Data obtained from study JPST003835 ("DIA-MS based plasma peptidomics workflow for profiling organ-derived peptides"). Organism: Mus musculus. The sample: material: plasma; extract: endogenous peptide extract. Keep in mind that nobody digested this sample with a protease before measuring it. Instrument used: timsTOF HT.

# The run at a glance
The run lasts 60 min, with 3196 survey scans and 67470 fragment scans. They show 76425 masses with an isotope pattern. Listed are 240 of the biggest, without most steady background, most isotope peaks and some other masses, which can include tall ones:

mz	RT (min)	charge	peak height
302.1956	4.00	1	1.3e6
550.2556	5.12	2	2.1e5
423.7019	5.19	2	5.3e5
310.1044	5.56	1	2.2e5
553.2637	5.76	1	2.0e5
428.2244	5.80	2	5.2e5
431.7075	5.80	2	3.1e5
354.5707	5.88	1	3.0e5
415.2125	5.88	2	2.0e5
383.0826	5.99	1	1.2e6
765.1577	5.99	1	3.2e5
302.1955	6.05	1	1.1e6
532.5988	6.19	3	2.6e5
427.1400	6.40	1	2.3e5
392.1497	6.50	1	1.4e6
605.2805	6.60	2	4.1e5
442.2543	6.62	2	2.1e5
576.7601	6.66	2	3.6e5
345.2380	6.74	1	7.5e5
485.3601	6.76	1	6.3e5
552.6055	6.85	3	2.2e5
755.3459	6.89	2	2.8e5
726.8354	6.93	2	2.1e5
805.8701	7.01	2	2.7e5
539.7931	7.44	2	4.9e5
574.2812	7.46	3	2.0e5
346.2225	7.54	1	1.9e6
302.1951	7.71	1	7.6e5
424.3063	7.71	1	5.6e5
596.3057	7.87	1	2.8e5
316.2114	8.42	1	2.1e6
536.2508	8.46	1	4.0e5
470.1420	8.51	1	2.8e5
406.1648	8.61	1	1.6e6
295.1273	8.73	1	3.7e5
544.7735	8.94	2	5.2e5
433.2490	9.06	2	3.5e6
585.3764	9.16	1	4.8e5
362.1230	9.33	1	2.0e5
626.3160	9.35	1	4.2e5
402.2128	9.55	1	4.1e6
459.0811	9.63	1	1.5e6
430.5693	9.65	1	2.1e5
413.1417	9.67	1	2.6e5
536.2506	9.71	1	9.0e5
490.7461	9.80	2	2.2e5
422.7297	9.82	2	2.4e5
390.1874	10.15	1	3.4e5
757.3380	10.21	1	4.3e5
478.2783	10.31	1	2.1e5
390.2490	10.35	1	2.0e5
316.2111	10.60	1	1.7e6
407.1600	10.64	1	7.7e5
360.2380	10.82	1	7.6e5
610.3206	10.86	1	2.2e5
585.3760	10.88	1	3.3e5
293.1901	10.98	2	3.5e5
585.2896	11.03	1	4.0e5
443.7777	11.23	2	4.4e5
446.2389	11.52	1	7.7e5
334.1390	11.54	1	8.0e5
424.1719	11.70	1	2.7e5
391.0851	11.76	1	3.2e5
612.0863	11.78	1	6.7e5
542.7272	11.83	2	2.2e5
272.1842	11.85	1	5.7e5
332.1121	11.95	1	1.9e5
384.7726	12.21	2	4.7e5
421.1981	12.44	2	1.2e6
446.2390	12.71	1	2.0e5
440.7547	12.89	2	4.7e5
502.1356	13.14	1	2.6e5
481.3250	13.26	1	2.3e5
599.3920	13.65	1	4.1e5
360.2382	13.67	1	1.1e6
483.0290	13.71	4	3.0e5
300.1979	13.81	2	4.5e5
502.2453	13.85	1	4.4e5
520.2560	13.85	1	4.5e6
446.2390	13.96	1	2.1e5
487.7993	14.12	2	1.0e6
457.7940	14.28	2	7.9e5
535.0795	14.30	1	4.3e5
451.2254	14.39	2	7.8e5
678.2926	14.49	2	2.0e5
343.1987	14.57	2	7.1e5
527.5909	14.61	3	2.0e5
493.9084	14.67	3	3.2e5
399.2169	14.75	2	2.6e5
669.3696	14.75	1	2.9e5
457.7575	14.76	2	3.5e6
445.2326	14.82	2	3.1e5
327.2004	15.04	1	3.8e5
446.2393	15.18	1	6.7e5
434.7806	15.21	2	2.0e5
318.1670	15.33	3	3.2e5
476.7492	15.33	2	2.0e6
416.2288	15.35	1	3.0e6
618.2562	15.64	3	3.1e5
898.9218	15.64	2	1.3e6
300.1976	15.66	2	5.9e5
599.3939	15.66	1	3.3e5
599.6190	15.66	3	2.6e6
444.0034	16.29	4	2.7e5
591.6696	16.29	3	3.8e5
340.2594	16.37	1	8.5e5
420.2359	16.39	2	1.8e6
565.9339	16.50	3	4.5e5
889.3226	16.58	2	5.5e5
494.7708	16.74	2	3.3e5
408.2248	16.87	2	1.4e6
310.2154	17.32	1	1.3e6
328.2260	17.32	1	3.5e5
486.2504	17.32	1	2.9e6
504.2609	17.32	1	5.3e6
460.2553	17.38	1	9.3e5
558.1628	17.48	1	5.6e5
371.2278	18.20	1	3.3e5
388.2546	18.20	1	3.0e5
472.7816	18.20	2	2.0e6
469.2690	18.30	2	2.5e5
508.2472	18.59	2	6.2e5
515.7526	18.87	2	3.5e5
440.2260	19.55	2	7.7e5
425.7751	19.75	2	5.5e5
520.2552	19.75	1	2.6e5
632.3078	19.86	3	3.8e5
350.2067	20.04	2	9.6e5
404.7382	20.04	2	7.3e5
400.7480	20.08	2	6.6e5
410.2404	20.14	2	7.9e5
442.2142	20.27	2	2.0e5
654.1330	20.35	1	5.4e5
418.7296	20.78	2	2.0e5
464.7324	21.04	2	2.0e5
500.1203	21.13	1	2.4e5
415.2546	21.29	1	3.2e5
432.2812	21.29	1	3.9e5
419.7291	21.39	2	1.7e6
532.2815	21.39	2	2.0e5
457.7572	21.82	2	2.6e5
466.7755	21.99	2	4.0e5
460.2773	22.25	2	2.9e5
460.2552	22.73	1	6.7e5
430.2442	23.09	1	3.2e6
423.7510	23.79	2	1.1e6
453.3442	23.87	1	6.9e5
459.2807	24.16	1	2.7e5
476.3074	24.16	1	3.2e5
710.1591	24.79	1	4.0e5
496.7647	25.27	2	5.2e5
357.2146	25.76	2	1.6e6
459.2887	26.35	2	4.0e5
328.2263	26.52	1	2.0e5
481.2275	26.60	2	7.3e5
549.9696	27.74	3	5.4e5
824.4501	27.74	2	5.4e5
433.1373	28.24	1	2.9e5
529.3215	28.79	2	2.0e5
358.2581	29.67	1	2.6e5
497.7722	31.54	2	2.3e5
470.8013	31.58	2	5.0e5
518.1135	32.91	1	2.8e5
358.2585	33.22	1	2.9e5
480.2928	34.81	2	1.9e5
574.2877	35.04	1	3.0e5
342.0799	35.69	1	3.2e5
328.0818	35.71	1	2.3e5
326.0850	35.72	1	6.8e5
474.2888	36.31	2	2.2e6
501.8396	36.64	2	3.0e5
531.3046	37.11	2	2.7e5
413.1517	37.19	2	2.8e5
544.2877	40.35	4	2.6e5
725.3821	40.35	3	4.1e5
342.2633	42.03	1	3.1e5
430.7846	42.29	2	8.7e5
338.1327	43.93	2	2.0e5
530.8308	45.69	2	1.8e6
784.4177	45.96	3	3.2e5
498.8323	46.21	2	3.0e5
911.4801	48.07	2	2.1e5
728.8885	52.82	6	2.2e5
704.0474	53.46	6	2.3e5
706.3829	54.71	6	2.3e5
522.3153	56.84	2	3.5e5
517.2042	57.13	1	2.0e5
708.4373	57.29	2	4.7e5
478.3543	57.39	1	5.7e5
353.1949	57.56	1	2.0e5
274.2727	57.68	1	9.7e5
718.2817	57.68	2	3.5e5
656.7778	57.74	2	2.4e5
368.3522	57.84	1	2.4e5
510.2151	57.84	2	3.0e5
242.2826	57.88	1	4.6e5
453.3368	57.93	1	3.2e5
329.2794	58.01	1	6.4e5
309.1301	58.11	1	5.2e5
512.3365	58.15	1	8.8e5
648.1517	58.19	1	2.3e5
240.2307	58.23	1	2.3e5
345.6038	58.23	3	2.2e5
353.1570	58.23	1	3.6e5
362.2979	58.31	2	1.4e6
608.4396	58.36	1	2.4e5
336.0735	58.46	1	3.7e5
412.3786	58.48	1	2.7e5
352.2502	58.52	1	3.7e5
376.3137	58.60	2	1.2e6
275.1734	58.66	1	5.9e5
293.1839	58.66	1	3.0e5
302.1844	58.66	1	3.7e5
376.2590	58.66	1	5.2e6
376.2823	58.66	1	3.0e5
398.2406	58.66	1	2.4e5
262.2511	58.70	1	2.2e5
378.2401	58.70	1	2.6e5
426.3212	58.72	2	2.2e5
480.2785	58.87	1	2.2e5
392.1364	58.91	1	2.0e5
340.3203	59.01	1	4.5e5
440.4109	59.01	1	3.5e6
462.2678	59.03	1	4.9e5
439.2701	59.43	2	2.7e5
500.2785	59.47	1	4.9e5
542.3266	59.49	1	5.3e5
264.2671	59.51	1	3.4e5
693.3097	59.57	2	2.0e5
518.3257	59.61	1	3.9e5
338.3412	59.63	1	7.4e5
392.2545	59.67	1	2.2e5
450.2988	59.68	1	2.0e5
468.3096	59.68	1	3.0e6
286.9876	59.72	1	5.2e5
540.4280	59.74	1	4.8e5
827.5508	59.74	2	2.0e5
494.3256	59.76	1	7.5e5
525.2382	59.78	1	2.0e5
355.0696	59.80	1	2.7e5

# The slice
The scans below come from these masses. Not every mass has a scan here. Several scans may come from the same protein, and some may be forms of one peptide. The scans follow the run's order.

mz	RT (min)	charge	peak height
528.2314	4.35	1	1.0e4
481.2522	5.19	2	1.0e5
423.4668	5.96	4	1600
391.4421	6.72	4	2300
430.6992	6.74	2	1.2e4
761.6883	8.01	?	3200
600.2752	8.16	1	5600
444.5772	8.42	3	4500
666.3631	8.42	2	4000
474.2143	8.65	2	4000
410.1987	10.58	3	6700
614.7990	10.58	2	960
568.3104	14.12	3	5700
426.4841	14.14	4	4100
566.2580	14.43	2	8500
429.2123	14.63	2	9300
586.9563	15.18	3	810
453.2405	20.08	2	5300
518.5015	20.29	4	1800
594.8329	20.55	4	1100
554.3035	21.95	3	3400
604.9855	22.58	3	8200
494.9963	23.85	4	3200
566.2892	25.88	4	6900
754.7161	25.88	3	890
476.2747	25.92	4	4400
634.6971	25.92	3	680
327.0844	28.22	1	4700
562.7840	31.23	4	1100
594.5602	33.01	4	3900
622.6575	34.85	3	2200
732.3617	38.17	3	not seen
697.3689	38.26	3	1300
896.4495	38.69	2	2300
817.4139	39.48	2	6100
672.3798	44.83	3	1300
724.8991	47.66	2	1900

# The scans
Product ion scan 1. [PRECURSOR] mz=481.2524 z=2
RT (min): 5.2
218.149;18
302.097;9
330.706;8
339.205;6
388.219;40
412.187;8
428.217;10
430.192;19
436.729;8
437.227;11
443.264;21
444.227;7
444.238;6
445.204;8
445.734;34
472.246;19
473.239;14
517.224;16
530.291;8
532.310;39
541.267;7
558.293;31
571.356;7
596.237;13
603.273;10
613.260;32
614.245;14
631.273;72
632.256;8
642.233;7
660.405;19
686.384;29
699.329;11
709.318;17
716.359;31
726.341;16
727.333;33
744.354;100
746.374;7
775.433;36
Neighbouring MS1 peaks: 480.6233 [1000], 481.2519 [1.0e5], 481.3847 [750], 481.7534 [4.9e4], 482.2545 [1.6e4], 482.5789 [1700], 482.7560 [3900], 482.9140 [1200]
Annotated peaks: 218.15: y2 | 532.31: y5 | 660.41: y6 | 330.71: y6++ | 775.43: y7 | 388.22: y7++ | 302.10: b3 | 430.19: b4 | 517.22: b5 | 631.27: b6 | 744.35: b7 | 436.73: b8++ | 444.23: y8-NH3++ | 412.19: b4-H2O | 613.26: b6-H2O | 614.25: b6-NH3 | 726.34: b7-H2O | 727.33: b7-NH3 | 428.22: b8-NH3++ | 603.27: a6 | 716.36: a7 | 472.25: parent-H2O++ | 443.26: int(KSNI) | 445.20: int(DKSN)
Candidate sequences:
* GEDKSNIKA | 0.99
From: Hemoglobin subunit alpha (Hba, P01942) (or a close relative)

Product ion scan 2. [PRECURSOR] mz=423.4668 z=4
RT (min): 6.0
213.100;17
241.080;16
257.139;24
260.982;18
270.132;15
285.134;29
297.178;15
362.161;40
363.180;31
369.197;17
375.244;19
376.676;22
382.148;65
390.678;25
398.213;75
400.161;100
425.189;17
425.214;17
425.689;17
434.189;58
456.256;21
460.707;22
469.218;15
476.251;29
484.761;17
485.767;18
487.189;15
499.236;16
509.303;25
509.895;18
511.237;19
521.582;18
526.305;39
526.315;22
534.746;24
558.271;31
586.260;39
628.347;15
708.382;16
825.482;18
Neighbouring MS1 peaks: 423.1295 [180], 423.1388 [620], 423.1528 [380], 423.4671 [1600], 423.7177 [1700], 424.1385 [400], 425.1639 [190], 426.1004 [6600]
Annotated peaks: 398.21: y4 | 526.31: y5 | 456.26: y9++ | 484.76: y10++ | 369.20: y11+++ | 285.13: b2 | 400.16: b3 | 499.24: b4 | 586.26: b5 | 362.16: b6++ | 390.68: b7++ | 434.19: b8++ | 476.25: y10-NH3++ | 382.15: b3-H2O | 425.19: b8-H2O++ | 460.71: b9-H2O++ | 257.14: a2 | 425.69: b8-H2O++ M+1
Candidate sequences:
* HFDVSHGSAQVKGHGK | 0.99
From: Hemoglobin subunit alpha (Hba, P01942) (or a close relative)

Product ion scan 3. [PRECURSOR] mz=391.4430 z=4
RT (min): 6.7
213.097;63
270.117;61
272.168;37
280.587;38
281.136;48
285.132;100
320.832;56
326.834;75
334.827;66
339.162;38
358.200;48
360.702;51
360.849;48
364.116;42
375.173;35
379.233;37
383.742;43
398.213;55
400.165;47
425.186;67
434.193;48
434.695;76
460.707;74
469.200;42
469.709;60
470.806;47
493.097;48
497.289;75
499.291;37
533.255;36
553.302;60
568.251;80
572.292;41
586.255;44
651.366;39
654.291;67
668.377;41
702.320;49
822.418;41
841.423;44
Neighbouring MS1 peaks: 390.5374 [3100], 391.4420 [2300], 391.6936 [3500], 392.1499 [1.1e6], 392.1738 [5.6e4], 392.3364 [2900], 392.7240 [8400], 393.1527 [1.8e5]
Relative to scan 2, this peptide measures about 128.10 Da lighter. Recurring here: that scan's b2, b3, b5 and b8++. Moved by the same mass: that scan's y4 to 270.12 (y3 here), y5 to 398.21 (y4 here).
Annotated peaks: 213.10: y2 | 270.12: y3 | 398.21: y4 | 497.29: y5 | 285.13: b2 | 400.17: b3 | 586.26: b5 | 434.19: b8++ | 469.71: b9++ | 822.42: y9-H2O | 568.25: b5-H2O | 425.19: b8-H2O++ | 460.71: b9-H2O++
Candidate sequences:
* HFDVSHGSAQVKGHG | 0.99
From: Hemoglobin subunit alpha (Hba, P01942) (or a close relative)

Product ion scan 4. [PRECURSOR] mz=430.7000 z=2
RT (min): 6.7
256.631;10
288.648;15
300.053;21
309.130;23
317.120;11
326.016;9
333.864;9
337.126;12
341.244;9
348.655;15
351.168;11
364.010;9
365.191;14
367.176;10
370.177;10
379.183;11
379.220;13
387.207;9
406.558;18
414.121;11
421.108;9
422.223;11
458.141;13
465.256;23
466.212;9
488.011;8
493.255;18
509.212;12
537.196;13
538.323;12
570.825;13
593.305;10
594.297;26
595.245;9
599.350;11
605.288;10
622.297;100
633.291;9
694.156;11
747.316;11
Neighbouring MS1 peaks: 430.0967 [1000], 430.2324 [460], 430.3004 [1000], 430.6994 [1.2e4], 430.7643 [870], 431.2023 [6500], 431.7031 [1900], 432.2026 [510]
Annotated peaks: 747.32: y8 | 365.19: b4 | 422.22: b5 | 493.26: b6 | 622.30: b7 | 309.13: int(GGHG)
Candidate sequences:
* IGGHGAEYG | 0.98
From: Hemoglobin subunit alpha (Hba, P01942) (or a close relative)

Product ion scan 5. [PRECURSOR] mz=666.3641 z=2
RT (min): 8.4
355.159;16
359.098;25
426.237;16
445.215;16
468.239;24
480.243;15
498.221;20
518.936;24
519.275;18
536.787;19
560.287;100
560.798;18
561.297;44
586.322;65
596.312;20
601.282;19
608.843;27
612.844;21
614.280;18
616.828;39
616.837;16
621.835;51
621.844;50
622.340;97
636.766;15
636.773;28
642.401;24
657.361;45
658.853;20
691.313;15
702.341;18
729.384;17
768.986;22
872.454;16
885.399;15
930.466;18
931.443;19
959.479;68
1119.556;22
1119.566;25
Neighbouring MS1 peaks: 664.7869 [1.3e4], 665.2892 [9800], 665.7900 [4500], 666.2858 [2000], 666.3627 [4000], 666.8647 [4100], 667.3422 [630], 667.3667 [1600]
Annotated peaks: 1119.57: y11 | 560.29: y11++ | 616.83: y12++ | 601.28: b6 | 729.38: b7 | 930.47: b9 | 586.32: b11++ | 621.84: b12++ | 468.24: b5-H2O | 612.84: b12-H2O++ | 657.36: parent-H2O++
Candidate sequences:
* VLSGEDKSNIKAA | 0.99
From: Hemoglobin subunit alpha (Hba, P01942) (or a close relative)

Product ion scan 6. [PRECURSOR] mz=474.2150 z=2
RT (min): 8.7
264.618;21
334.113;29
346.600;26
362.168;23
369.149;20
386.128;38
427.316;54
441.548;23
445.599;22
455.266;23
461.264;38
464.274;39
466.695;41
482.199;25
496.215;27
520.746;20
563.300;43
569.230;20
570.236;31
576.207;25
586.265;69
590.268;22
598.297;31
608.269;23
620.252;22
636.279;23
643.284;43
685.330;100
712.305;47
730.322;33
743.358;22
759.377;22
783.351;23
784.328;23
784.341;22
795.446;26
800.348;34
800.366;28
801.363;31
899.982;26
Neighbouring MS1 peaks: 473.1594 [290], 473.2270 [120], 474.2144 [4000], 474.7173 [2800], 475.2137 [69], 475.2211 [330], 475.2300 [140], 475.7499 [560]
Annotated peaks: 685.33: y7 | 800.35: y8 | 362.17: b3 | 586.27: b5 | 643.28: b6 | 730.32: b7 | 801.36: b8 | 482.20: y5-NH3 | 569.23: y6-NH3 | 712.31: b7-H2O | 783.35: b8-H2O
Candidate sequences:
* FDVSHGSAQ | 0.99
From: Hemoglobin subunit alpha (Hba, P01942) (or a close relative)

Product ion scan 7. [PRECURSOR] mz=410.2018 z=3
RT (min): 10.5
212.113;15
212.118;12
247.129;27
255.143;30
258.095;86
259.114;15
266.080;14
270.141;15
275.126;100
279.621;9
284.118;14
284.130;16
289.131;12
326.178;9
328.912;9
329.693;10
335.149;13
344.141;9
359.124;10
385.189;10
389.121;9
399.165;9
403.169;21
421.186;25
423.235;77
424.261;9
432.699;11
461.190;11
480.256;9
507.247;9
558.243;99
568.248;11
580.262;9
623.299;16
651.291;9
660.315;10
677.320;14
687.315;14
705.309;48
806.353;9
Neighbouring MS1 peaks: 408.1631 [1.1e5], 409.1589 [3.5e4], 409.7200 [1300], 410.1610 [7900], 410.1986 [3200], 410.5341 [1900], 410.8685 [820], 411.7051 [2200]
Annotated peaks: 255.14: y2 | 326.18: y3 | 423.24: y4 | 212.12: y4++ | 275.13: b2 | 558.24: b5 | 279.62: b5++ | 705.31: b6 | 806.35: b7 | 247.13: a2 | 270.14: int(TPA)
Candidate sequences:
* HHPADFTPAVH | 0.99
From: Hemoglobin subunit alpha (Hba, P01942) (or a close relative)

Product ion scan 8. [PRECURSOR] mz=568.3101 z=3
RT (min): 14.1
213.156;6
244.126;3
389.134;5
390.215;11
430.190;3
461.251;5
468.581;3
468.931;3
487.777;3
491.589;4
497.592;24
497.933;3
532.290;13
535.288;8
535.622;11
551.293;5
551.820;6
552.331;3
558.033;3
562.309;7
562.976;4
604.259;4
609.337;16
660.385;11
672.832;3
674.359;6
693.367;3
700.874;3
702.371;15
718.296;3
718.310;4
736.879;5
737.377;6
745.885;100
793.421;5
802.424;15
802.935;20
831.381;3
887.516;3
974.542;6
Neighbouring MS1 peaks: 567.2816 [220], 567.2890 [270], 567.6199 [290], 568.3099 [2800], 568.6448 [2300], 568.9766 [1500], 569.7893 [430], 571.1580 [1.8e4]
Annotated peaks: 390.22: y3 | 461.25: y4 | 532.29: y5 | 660.39: y6 | 887.52: y8 | 974.54: y9 | 487.78: y9++ | 551.82: y10++ | 609.34: y11++ | 702.37: y13++ | 468.58: y13+++ | 745.89: y14++ | 497.59: y14+++ | 802.42: y15++ | 535.29: y15+++ | 213.16: b2 | 693.37: y13-H2O++ | 736.88: y14-H2O++ | 737.38: y14-NH3++ | 793.42: y15-H2O++ | 562.31: parent-H2O+++ | 389.13: int(SGED) | 535.62: y15+++ M+1
Candidate sequences:
* VLSGEDKSNIKAAWGK | 0.99
From: Hemoglobin subunit alpha (Hba, P01942) (or a close relative)

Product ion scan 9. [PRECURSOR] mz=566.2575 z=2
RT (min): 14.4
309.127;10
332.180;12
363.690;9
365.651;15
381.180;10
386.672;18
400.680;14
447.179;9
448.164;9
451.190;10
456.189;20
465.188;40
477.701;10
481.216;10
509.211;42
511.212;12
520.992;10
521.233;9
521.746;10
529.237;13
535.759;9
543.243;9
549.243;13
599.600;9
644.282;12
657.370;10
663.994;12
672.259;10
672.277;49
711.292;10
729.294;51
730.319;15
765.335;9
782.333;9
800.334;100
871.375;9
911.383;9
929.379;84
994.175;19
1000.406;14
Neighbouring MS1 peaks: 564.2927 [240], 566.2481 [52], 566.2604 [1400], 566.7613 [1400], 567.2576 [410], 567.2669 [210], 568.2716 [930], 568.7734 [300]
Annotated peaks: 332.18: y3 | 309.13: b4 | 509.21: b6 | 672.28: b7 | 729.29: b8 | 800.33: b9 | 929.38: b10 | 465.19: b10++ | 1000.41: b11 | 711.29: b8-H2O | 782.33: b9-H2O | 456.19: b10-H2O++ | 481.22: a6 | 644.28: a7
Candidate sequences:
* GGHGAEYGAEAL | 0.99
From: Hemoglobin subunit alpha (Hba, P01942) (or a close relative)

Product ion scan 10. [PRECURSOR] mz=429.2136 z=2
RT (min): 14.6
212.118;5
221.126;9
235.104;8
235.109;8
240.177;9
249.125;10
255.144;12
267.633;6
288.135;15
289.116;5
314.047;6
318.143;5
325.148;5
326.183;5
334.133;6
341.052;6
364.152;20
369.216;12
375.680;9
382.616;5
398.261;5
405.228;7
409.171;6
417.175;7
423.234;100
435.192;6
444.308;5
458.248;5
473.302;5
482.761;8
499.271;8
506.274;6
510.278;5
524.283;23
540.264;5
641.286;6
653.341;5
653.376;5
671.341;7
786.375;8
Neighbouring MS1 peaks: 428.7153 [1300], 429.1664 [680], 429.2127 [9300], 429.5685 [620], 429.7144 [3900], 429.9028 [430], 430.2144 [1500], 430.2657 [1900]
Relative to scan 7, this peptide measures about 371.17 Da lighter. Shared peaks include scan 7's y2, y3, y4 and y4++. Shifted by that mass: scan 7's b7 to 435.19 (b4 here).
Annotated peaks: 255.14: y2 | 326.18: y3 | 423.23: y4 | 212.12: y4++ | 524.28: y5 | 671.34: y6 | 786.38: y7 | 435.19: b4 | 506.27: y5-H2O | 653.34: y6-H2O | 417.18: b4-H2O | 221.13: int(FT-CO) | 249.13: int(FT) | 364.15: int(DFT)
Candidate sequences:
* ADFTPAVH | 0.99
From: Hemoglobin subunit alpha (Hba, P01942) (or a close relative)

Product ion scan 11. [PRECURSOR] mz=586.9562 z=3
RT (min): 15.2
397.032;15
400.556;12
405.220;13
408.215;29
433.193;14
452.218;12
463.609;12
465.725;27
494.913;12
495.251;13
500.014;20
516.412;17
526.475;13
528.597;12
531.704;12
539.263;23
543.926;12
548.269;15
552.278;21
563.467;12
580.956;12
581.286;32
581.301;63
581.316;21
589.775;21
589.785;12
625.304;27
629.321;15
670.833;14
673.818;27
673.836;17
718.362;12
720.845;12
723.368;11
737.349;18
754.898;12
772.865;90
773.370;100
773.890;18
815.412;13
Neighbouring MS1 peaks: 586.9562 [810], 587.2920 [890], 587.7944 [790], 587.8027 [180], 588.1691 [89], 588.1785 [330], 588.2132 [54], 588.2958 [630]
Annotated peaks: 581.30: y6 | 625.30: y12++ | 737.35: y14++ | 772.87: y15++ | 815.41: b8 | 408.22: b8++ | 465.73: b9++ | 539.26: b10++ | 589.79: b11++ | 673.84: b13++ | 723.37: b14++ | 629.32: b6-H2O | 580.96: parent-H2O+++ | 581.29: parent-NH3+++ | 433.19: int(ASHH) | 773.37: y15++ M+1
Candidate sequences:
* TLASHHPADFTPAVHAS | 0.99
From: Hemoglobin subunit alpha (Hba, P01942) (or a close relative)

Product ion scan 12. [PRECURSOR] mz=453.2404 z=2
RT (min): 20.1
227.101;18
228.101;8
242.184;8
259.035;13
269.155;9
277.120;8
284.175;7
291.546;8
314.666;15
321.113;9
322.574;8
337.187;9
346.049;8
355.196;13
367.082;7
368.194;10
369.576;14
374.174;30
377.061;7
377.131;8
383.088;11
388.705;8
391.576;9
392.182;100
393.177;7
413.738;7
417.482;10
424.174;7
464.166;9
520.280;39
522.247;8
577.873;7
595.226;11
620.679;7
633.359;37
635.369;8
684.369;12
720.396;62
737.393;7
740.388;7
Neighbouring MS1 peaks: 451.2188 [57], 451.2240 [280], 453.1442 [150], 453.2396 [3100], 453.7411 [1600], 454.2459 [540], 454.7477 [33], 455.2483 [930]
Annotated peaks: 392.18: y3 | 520.28: y4 | 633.36: y5 | 720.40: y6 | 740.39: b8 | 277.12: y2-H2O | 374.17: y3-H2O | 368.19: b5-H2O | 227.10: int(PE) | 337.19: int(KPE-H2O) | 355.20: int(KPE)
Candidate sequences:
* GGASLKPEF | 0.99
From: Triosephosphate isomerase (Tpi1, P17751)

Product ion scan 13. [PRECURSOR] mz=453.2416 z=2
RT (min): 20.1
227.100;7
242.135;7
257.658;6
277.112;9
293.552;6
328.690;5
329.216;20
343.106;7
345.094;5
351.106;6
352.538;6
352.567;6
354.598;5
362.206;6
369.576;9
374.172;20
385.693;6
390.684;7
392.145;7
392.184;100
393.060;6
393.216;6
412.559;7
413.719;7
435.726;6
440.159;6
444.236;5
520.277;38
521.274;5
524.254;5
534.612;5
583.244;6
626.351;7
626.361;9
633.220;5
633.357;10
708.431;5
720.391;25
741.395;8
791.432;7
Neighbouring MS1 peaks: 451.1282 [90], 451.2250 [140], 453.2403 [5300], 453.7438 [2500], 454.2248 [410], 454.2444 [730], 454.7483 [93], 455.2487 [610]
The same precursor as scan 12 and at about the same time. The peaks in common include that scan's y3, y4, y5 and y6.
Annotated peaks: 392.18: y3 | 520.28: y4 | 633.36: y5 | 720.39: y6 | 791.43: y7 | 374.17: y3-H2O | 444.24: parent-H2O++ | 329.22: int(SLK)
Candidate sequences:
* GGASLKPEF | 0.99
From: Triosephosphate isomerase (Tpi1, P17751)

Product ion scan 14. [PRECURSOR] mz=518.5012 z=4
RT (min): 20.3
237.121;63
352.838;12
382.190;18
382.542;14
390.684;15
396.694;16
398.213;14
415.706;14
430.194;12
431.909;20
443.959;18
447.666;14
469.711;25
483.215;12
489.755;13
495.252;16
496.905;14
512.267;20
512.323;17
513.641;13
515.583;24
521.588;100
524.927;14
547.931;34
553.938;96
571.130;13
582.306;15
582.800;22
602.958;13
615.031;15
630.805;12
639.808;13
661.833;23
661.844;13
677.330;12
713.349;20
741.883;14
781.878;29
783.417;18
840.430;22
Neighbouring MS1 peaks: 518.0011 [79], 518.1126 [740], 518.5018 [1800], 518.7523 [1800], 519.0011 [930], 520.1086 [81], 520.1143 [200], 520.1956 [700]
Annotated peaks: 398.21: y4 | 783.42: y8 | 840.43: y9 | 582.31: y12++ | 639.81: y13++ | 713.35: y14++ | 781.88: y15++ | 521.59: y15+++ | 553.94: y16+++ | 415.71: y16++++ | 602.96: y17+++ | 430.19: b11+++ | 630.81: y13-H2O++ | 237.12: a2 | 382.19: int(FPH)
Candidate sequences:
* TYFPHFDVSHGSAQVKGHG | 0.99
From: Hemoglobin subunit alpha (Hba, P01942) (or a close relative)

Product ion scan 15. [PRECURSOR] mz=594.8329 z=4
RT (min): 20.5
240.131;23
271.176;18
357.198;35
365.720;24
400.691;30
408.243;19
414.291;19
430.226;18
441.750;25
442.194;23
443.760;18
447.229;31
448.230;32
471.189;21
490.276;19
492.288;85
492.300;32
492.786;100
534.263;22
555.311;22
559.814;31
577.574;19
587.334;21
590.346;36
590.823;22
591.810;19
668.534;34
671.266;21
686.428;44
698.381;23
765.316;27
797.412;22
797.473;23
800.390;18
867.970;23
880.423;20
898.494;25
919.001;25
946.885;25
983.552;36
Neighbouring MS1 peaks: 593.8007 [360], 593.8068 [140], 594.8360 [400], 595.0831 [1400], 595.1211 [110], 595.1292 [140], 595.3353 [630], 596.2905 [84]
Annotated peaks: 686.43: y6 | 408.24: y7++ | 443.76: y8++ | 983.55: y9 | 492.29: y9++ | 590.35: y11++ | 441.75: b9++ | 797.47: y7-H2O | 534.26: b11-NH3++ | 357.20: int(KPM) | 442.19: int(PAASD) | 492.79: y9++ M+1
Candidate sequences:
* ASKPMKPAASDLPVPAEGVRNIK | 0.90
From: Caldesmon 1 (Cald1, E9QA15)

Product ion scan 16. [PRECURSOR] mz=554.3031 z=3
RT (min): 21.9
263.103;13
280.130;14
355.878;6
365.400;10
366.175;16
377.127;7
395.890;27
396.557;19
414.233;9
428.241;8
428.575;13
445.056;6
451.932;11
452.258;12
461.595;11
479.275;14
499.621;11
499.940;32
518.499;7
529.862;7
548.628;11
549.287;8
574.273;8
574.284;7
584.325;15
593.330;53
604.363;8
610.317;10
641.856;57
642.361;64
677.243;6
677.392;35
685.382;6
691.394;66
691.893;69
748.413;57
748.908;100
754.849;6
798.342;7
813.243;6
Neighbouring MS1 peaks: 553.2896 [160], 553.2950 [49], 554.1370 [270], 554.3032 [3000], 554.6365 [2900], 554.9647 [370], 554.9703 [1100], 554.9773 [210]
Annotated peaks: 280.13: y2 | 366.18: b3 | 574.27: b5 | 593.33: b10++ | 641.86: b11++ | 691.39: b12++ | 748.41: b13++ | 263.10: y2-NH3 | 584.33: b10-H2O++ | 548.63: parent-NH3+++ | 642.36: b11++ M+1 | 691.89: b12++ M+1 | 748.91: b13++ M+1
Candidate sequences:
* DLHAHKLRVDPVNF | 0.90
From: Hemoglobin subunit alpha (Hba, P01942) (or a close relative)

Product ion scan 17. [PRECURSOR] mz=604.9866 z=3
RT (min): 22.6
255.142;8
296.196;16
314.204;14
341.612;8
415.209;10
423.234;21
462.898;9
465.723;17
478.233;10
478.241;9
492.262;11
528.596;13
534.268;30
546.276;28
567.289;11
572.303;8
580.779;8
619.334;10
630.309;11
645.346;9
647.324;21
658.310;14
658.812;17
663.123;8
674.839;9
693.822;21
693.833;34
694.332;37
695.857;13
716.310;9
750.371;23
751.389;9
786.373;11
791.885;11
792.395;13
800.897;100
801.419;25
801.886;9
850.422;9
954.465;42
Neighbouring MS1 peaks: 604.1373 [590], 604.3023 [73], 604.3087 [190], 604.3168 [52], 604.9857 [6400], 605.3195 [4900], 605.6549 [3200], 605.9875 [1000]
Against scan 10, this peptide measures about 955.53 Da heavier. Recurring here: that scan's y2, y4 and y7.
Annotated peaks: 255.14: y2 | 423.23: y4 | 786.37: y7 | 954.47: y9 | 546.28: y10++ | 658.31: y12++ | 693.83: y13++ | 750.37: y14++ | 800.90: y15++ | 534.27: y15+++ | 850.42: y16++ | 567.29: y16+++ | 314.20: b3 | 645.35: b12++ | 695.86: b13++ | 791.89: y15-H2O++ | 296.20: b3-H2O | 658.81: y12++ M+1 | 694.33: y13++ M+1
Candidate sequences:
* LVTLASHHPADFTPAVH | 0.99
From: Hemoglobin subunit alpha (Hba, P01942) (or a close relative)

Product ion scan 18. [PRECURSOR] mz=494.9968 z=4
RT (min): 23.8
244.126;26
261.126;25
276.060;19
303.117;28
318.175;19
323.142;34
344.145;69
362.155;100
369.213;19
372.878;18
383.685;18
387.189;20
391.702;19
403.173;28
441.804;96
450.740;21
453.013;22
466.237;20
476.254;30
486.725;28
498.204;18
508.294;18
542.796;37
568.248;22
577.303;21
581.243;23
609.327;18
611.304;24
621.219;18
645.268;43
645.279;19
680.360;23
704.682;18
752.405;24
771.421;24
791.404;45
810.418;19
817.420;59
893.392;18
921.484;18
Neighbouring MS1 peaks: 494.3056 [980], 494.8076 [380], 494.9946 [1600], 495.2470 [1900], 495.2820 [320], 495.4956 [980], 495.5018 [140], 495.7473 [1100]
Annotated peaks: 609.33: y5 | 680.36: y6 | 817.42: y7 | 542.80: y10++ | 362.16: b3 | 645.28: b6 | 323.14: b6++ | 893.39: b8 | 344.15: b3-H2O | 486.73: b9-H2O++ | 369.21: int(TPAV) | 387.19: int(ASLD)
Candidate sequences:
* SHHPADFTPAVHASLDKF | 0.90
From: Hemoglobin subunit alpha (Hba, P01942) (or a close relative)

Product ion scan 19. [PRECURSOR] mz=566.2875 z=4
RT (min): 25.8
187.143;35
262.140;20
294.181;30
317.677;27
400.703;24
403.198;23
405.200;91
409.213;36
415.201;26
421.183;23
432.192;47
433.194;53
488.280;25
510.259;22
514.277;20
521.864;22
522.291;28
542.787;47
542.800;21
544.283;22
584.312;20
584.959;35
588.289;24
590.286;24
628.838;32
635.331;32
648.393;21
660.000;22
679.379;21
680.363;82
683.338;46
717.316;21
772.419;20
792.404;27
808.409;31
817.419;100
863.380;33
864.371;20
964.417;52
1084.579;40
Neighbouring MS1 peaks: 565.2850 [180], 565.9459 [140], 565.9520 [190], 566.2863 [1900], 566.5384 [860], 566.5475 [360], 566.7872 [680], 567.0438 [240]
Compared with scan 18, this peptide measures about 285.16 Da heavier. Recurring here: scan 18's y6, y7 and y10++.
Annotated peaks: 294.18: y2 | 409.21: y3 | 522.29: y4 | 680.36: y6 | 817.42: y7 | 1084.58: y10 | 542.79: y10++ | 808.41: y15++ | 584.96: y16+++ | 683.34: y19+++ | 400.70: y7-NH3++ | 584.31: y11-H2O++ | 187.14: a2 | 421.18: int(HPAD) | 433.19: int(ASHH)
Candidate sequences:
* TLASHHPADFTPAVHASLDKF | 0.90
From: Hemoglobin subunit alpha (Hba, P01942) (or a close relative)

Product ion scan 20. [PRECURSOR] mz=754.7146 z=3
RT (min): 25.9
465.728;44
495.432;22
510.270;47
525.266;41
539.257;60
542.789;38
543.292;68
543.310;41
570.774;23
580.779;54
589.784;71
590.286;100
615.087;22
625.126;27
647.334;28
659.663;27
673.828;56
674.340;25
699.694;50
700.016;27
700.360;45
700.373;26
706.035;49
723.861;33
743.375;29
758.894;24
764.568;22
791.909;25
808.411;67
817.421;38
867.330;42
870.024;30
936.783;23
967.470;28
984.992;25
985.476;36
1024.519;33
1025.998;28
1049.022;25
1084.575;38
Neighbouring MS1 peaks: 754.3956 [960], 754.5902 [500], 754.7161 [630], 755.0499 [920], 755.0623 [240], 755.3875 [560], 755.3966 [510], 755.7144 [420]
The same neutral mass as scan 19, in a different charge state and at about the same time. Shared peaks include that scan's y7, y10, y10++ and y15++.
Annotated peaks: 817.42: y7 | 1084.58: y10 | 542.79: y10++ | 808.41: y15++ | 659.66: y18+++ | 1024.52: y19++ | 510.27: b5 | 647.33: b6 | 465.73: b9++ | 539.26: b10++ | 589.78: b11++ | 673.83: b13++ | 984.99: b19++ | 1049.02: b20++ | 580.78: b11-H2O++ | 590.29: b11++ M+1
Candidate sequences:
* TLASHHPADFTPAVHASLDKF | 0.99
From: Hemoglobin subunit alpha (Hba, P01942) (or a close relative)

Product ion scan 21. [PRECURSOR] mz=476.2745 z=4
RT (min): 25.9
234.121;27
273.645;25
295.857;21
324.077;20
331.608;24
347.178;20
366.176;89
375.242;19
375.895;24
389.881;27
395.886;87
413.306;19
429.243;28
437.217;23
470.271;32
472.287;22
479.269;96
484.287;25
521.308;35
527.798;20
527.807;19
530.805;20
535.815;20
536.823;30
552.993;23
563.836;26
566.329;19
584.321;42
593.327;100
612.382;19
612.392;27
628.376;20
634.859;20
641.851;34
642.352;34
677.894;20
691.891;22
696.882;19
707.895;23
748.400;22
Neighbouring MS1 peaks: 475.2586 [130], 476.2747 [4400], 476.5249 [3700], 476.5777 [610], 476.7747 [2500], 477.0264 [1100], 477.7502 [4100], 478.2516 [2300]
Compared with scan 16, this peptide measures about 241.18 Da heavier. Recurring here: that scan's b3, b10++, b11++ and b13++. Shifted by that mass: that scan's y2 to 521.31 (y4 here).
Annotated peaks: 521.31: y4 | 366.18: b3 | 437.22: b4 | 535.82: b9++ | 593.33: b10++ | 395.89: b10+++ | 641.85: b11++ | 748.40: b13++ | 584.32: b10-H2O++ | 484.29: int(LRVD) | 642.35: b11++ M+1
Candidate sequences:
* DLHAHKLRVDPVNFKL | 0.90
From: Hemoglobin subunit alpha (Hba, P01942) (or a close relative)

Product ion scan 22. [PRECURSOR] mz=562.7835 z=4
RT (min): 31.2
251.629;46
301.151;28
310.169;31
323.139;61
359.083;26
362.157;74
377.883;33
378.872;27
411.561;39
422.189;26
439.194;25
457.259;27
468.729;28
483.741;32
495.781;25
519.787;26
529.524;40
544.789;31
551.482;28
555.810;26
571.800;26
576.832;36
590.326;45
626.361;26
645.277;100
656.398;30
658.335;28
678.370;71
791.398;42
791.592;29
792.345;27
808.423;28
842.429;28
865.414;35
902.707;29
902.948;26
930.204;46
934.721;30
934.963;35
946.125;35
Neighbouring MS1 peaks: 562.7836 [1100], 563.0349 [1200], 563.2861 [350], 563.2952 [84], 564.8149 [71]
Annotated peaks: 544.79: y10++ | 678.37: y13++ | 362.16: b3 | 645.28: b6 | 323.14: b6++ | 792.35: b7 | 934.96: y18-H2O++
Candidate sequences:
* SHHPADFTPAVHASLDKFLAS | 0.45
* SHHPADFTPAVHASLDKFIAS | 0.45
Mass alone cannot separate the I and L versions.
From: Hemoglobin subunit alpha (Hba, P01942) (or a close relative)

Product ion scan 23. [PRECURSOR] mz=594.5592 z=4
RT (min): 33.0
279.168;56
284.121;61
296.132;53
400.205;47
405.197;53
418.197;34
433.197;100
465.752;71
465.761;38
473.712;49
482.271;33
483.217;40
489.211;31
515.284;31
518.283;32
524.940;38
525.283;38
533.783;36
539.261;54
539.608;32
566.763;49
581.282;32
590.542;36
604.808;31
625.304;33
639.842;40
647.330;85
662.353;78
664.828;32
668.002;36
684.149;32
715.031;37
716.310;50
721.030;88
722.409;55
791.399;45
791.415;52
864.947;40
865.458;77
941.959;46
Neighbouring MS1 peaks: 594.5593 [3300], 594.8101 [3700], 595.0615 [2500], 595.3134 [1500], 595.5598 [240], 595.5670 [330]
Annotated peaks: 279.17: y2 | 722.41: y6 | 465.75: y8++ | 515.28: y9++ | 864.95: y16++ | 721.03: y20+++ | 647.33: b6 | 539.26: b10++ | 664.83: b13-H2O++ | 284.12: int(PAD) | 296.13: int(ASH)
Candidate sequences:
* TLASHHPADFTPAVHASLDKFL | 0.45
* TLASHHPADFTPAVHASLDKFI | 0.45
Mass alone cannot separate the I and L versions.
From: Hemoglobin subunit alpha (Hba, P01942) (or a close relative)

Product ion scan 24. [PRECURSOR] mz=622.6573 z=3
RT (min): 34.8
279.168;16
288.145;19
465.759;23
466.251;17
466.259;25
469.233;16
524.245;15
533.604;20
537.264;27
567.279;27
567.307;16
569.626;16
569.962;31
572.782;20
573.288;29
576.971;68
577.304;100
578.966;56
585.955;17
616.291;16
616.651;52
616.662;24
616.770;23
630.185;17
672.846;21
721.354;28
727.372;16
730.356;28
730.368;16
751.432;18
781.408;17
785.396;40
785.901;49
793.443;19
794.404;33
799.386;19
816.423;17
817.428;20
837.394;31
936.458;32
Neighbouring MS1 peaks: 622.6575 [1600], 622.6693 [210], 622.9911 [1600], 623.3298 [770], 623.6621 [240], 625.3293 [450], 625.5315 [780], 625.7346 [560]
Annotated peaks: 279.17: y2 | 793.44: y7 | 465.76: y8++ | 816.42: y15++ | 576.97: y16+++ | 837.39: b8 | 936.46: b9 | 537.26: b10++ | 572.78: b11++ | 616.29: b12++ | 672.85: b13++ | 730.36: b14++ | 794.40: b15++ | 288.15: b3-H2O | 721.35: b14-H2O++ | 785.40: b15-H2O++ | 785.90: b15-NH3++ | 616.65: parent-H2O+++ | 466.26: y8++ M+1 | 577.30: y16+++ M+1
Candidate sequences:
* HPADFTPAVHASLDKFL | 0.50
* HPADFTPAVHASLDKFI | 0.50
Mass alone cannot separate the I and L versions.
From: Hemoglobin subunit alpha (Hba, P01942) (or a close relative)

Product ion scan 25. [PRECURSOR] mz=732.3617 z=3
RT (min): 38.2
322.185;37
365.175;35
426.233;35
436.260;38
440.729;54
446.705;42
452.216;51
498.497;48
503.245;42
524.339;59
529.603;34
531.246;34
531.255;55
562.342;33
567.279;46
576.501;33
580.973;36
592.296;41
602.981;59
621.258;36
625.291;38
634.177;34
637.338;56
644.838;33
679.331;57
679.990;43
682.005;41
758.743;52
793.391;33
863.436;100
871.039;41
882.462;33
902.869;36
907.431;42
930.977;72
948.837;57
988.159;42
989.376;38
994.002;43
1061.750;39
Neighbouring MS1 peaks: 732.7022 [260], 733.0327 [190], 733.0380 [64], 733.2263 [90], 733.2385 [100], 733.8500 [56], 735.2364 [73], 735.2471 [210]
Annotated peaks: 863.44: y8 | 644.84: y13++ | 907.43: b9 | 531.26: b11++ | 793.39: b17-H2O++
Candidate sequences:
* NAAGHLDDLPGALSALSDLHAH | 0.50
From: a variant or close relative of Hemoglobin subunit alpha (Hba, P01942), if the peptide is right

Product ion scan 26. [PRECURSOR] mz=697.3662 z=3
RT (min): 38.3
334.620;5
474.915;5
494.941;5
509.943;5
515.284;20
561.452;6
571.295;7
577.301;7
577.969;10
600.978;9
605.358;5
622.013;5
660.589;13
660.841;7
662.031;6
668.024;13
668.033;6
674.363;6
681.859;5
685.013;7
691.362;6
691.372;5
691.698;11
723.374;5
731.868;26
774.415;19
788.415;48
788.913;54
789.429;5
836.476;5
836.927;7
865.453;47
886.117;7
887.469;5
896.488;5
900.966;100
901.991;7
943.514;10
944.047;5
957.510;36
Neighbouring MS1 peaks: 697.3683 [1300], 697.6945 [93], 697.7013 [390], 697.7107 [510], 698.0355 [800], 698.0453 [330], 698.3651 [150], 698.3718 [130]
Annotated peaks: 515.28: y6 | 674.36: b14++ | 731.87: b15++ | 788.42: b16++ | 836.93: b17++ | 865.45: b18++ | 900.97: b19++ | 957.51: b20++ | 836.48: b9-H2O | 691.36: parent-H2O+++ | 691.70: parent-NH3+++ | 788.91: b16++ M+1
Candidate sequences:
* KVADALANAAGHLDDLPGALSA | 0.90
From: a variant or close relative of Hemoglobin subunit alpha (Hba, P01942)

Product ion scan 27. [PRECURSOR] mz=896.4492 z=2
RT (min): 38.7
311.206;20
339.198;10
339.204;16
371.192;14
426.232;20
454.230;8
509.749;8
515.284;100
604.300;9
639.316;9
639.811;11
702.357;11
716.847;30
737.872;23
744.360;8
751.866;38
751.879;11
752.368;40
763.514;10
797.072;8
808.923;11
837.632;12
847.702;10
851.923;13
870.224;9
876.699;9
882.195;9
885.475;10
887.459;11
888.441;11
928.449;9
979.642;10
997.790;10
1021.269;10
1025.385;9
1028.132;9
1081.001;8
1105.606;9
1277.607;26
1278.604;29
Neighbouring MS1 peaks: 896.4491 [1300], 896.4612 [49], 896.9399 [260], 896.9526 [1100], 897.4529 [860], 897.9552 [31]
Compared with scan 26, this peptide measures about 298.19 Da lighter. The peaks in common include scan 26's y6. Shifted by that mass, divided by the ion's charge: that scan's b16++ to 639.32 (b13++ here), b19++ to 751.87 (b16++ here).
Annotated peaks: 515.28: y6 | 371.19: b4 | 1277.61: b13 | 639.32: b13++ | 751.87: b16++ | 851.92: b18++ | 702.36: y15-H2O++ | 737.87: y16-H2O++ | 339.20: int(LPGA) | 426.23: int(PGALS) | 639.81: b13++ M+1 | 752.37: b16++ M+1 | 1278.60: b13 M+1
Candidate sequences:
* DALANAAGHLDDLPGALSA | 0.60
From: a variant or close relative of Hemoglobin subunit alpha (Hba, P01942), if the peptide is right

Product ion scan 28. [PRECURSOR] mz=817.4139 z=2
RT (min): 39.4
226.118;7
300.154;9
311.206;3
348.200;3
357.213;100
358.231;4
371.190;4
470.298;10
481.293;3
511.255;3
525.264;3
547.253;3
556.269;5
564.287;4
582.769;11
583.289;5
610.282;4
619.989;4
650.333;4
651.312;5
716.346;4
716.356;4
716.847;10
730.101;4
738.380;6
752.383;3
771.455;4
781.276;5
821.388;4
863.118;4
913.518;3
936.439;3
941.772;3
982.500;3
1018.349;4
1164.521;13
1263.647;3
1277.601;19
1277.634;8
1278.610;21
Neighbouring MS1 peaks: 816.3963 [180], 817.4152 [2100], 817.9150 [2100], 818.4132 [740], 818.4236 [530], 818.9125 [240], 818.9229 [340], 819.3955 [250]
Annotated peaks: 357.21: y4 | 470.30: y5 | 1263.65: y13 | 300.15: b3 | 371.19: b4 | 556.27: b6 | 821.39: b9 | 525.26: b11++ | 1164.52: b12 | 582.77: b12++ | 1277.60: b13 | 716.35: b15++ | 610.28: b7-NH3 | 226.12: int(PGA) | 1278.61: b13 M+1
Candidate sequences:
* DALANAAGHLDDLPGAL | 0.99
From: a variant or close relative of Hemoglobin subunit alpha (Hba, P01942)

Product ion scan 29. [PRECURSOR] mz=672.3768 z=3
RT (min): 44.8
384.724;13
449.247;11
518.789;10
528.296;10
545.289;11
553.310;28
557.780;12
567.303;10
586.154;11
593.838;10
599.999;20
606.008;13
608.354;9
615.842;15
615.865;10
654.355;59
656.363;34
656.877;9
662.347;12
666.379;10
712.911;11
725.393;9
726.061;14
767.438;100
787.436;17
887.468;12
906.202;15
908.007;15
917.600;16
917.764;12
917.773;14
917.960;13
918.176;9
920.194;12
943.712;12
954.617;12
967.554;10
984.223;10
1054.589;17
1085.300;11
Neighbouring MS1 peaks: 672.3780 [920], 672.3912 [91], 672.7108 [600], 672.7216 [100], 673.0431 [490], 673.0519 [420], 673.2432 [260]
Annotated peaks: 553.31: y4 | 654.36: y5 | 767.44: y6 | 967.55: y8 | 1054.59: y9 | 656.36: y12++ | 712.91: y13++ | 908.01: y16++ | 449.25: y3-NH3 | 518.79: y9-H2O++ | 615.84: b12-H2O++ | 666.38: parent-H2O+++
Candidate sequences:
* SLDKFLASVSTVLTSKYR | 0.45
* SLDKFIASVSTVLTSKYR | 0.45
Mass alone cannot separate the I and L versions.
From: Hemoglobin subunit alpha (Hba, P01942) (or a close relative)

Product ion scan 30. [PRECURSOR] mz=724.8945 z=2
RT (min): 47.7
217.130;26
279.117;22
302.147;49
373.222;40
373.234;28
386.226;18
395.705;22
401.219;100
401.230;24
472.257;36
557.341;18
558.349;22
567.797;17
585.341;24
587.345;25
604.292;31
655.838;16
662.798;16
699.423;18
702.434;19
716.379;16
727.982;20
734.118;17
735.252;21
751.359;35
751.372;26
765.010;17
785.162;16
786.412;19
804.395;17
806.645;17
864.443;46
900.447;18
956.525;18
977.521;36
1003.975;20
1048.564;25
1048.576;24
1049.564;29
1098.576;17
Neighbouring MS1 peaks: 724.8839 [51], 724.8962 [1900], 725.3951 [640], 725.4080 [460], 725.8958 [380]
Annotated peaks: 604.29: y6 | 751.36: y7 | 864.44: y8 | 977.52: y9 | 1048.56: y10 | 302.15: b3 | 401.22: b4 | 472.26: b5 | 585.34: b6 | 217.13: a2 | 373.22: a4 | 557.34: a6 | 716.38: parent-NH3++ | 1049.56: y10 M+1
Candidate sequences:
* PFGVALLFGGVDEK | 0.90
From: Proteasome subunit alpha type-5 (Psma5, Q9Z2U1)

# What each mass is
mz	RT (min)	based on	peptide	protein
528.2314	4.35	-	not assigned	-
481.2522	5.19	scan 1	GEDKSNIKA	Hba (or a close relative)
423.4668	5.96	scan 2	HFDVSHGSAQVKGHGK	Hba (or a close relative)
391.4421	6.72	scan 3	HFDVSHGSAQVKGHG	Hba (or a close relative)
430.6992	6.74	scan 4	IGGHGAEYG	Hba (or a close relative)
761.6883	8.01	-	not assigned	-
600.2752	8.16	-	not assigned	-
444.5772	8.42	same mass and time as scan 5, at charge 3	VLSGEDKSNIKAA	Hba (or a close relative)
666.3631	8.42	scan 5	VLSGEDKSNIKAA	Hba (or a close relative)
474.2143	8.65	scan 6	FDVSHGSAQ	Hba (or a close relative)
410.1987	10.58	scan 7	HHPADFTPAVH	Hba (or a close relative)
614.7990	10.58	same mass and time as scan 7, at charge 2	HHPADFTPAVH	Hba (or a close relative)
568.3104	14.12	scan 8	VLSGEDKSNIKAAWGK	Hba (or a close relative)
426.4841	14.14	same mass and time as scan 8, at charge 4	VLSGEDKSNIKAAWGK	Hba (or a close relative)
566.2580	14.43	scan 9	GGHGAEYGAEAL	Hba (or a close relative)
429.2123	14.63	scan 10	ADFTPAVH	Hba (or a close relative)
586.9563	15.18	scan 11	TLASHHPADFTPAVHAS	Hba (or a close relative)
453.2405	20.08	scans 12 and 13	GGASLKPEF	Tpi1
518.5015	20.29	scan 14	TYFPHFDVSHGSAQVKGHG	Hba (or a close relative)
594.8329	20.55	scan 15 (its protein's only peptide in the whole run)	ASKPMKPAASDLPVPAEGVRNIK	Cald1 (rests on one peptide)
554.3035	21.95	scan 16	DLHAHKLRVDPVNF	Hba (or a close relative)
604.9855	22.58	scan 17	LVTLASHHPADFTPAVH	Hba (or a close relative)
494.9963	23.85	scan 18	SHHPADFTPAVHASLDKF	Hba (or a close relative)
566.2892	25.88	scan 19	TLASHHPADFTPAVHASLDKF	Hba (or a close relative)
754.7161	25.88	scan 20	TLASHHPADFTPAVHASLDKF	Hba (or a close relative)
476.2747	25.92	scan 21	DLHAHKLRVDPVNFKL	Hba (or a close relative)
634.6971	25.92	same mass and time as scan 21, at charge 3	DLHAHKLRVDPVNFKL	Hba (or a close relative)
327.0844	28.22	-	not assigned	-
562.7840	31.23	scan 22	SHHPADFTPAVHASLDKFLAS (I or L uncertain)	Hba (or a close relative)
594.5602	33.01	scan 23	TLASHHPADFTPAVHASLDKFL (I or L uncertain)	Hba (or a close relative)
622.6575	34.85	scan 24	HPADFTPAVHASLDKFL (I or L uncertain)	Hba (or a close relative)
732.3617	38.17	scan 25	NAAGHLDDLPGALSALSDLHAH (uncertain)	a variant or close relative of Hba, if the peptide is right
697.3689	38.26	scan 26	KVADALANAAGHLDDLPGALSA	a variant or close relative of Hba
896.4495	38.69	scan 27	DALANAAGHLDDLPGALSA (uncertain)	a variant or close relative of Hba, if the peptide is right
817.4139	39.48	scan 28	DALANAAGHLDDLPGAL	a variant or close relative of Hba
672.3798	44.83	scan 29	SLDKFLASVSTVLTSKYR (I or L uncertain)	Hba (or a close relative)
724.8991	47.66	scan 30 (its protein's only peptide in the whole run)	PFGVALLFGGVDEK	Psma5 (rests on one peptide)

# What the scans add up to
- Scans 1, 2, 3, 4, 5, 6, 7, 8, 9, 10, 11, 14, 16, 17, 18, 19, 20, 21, 22, 23, 24, 26, 28 and 29: 23 peptides of Hemoglobin subunit alpha (Hba, P01942) or of its close relatives. Scans 25 and 27 may belong here too.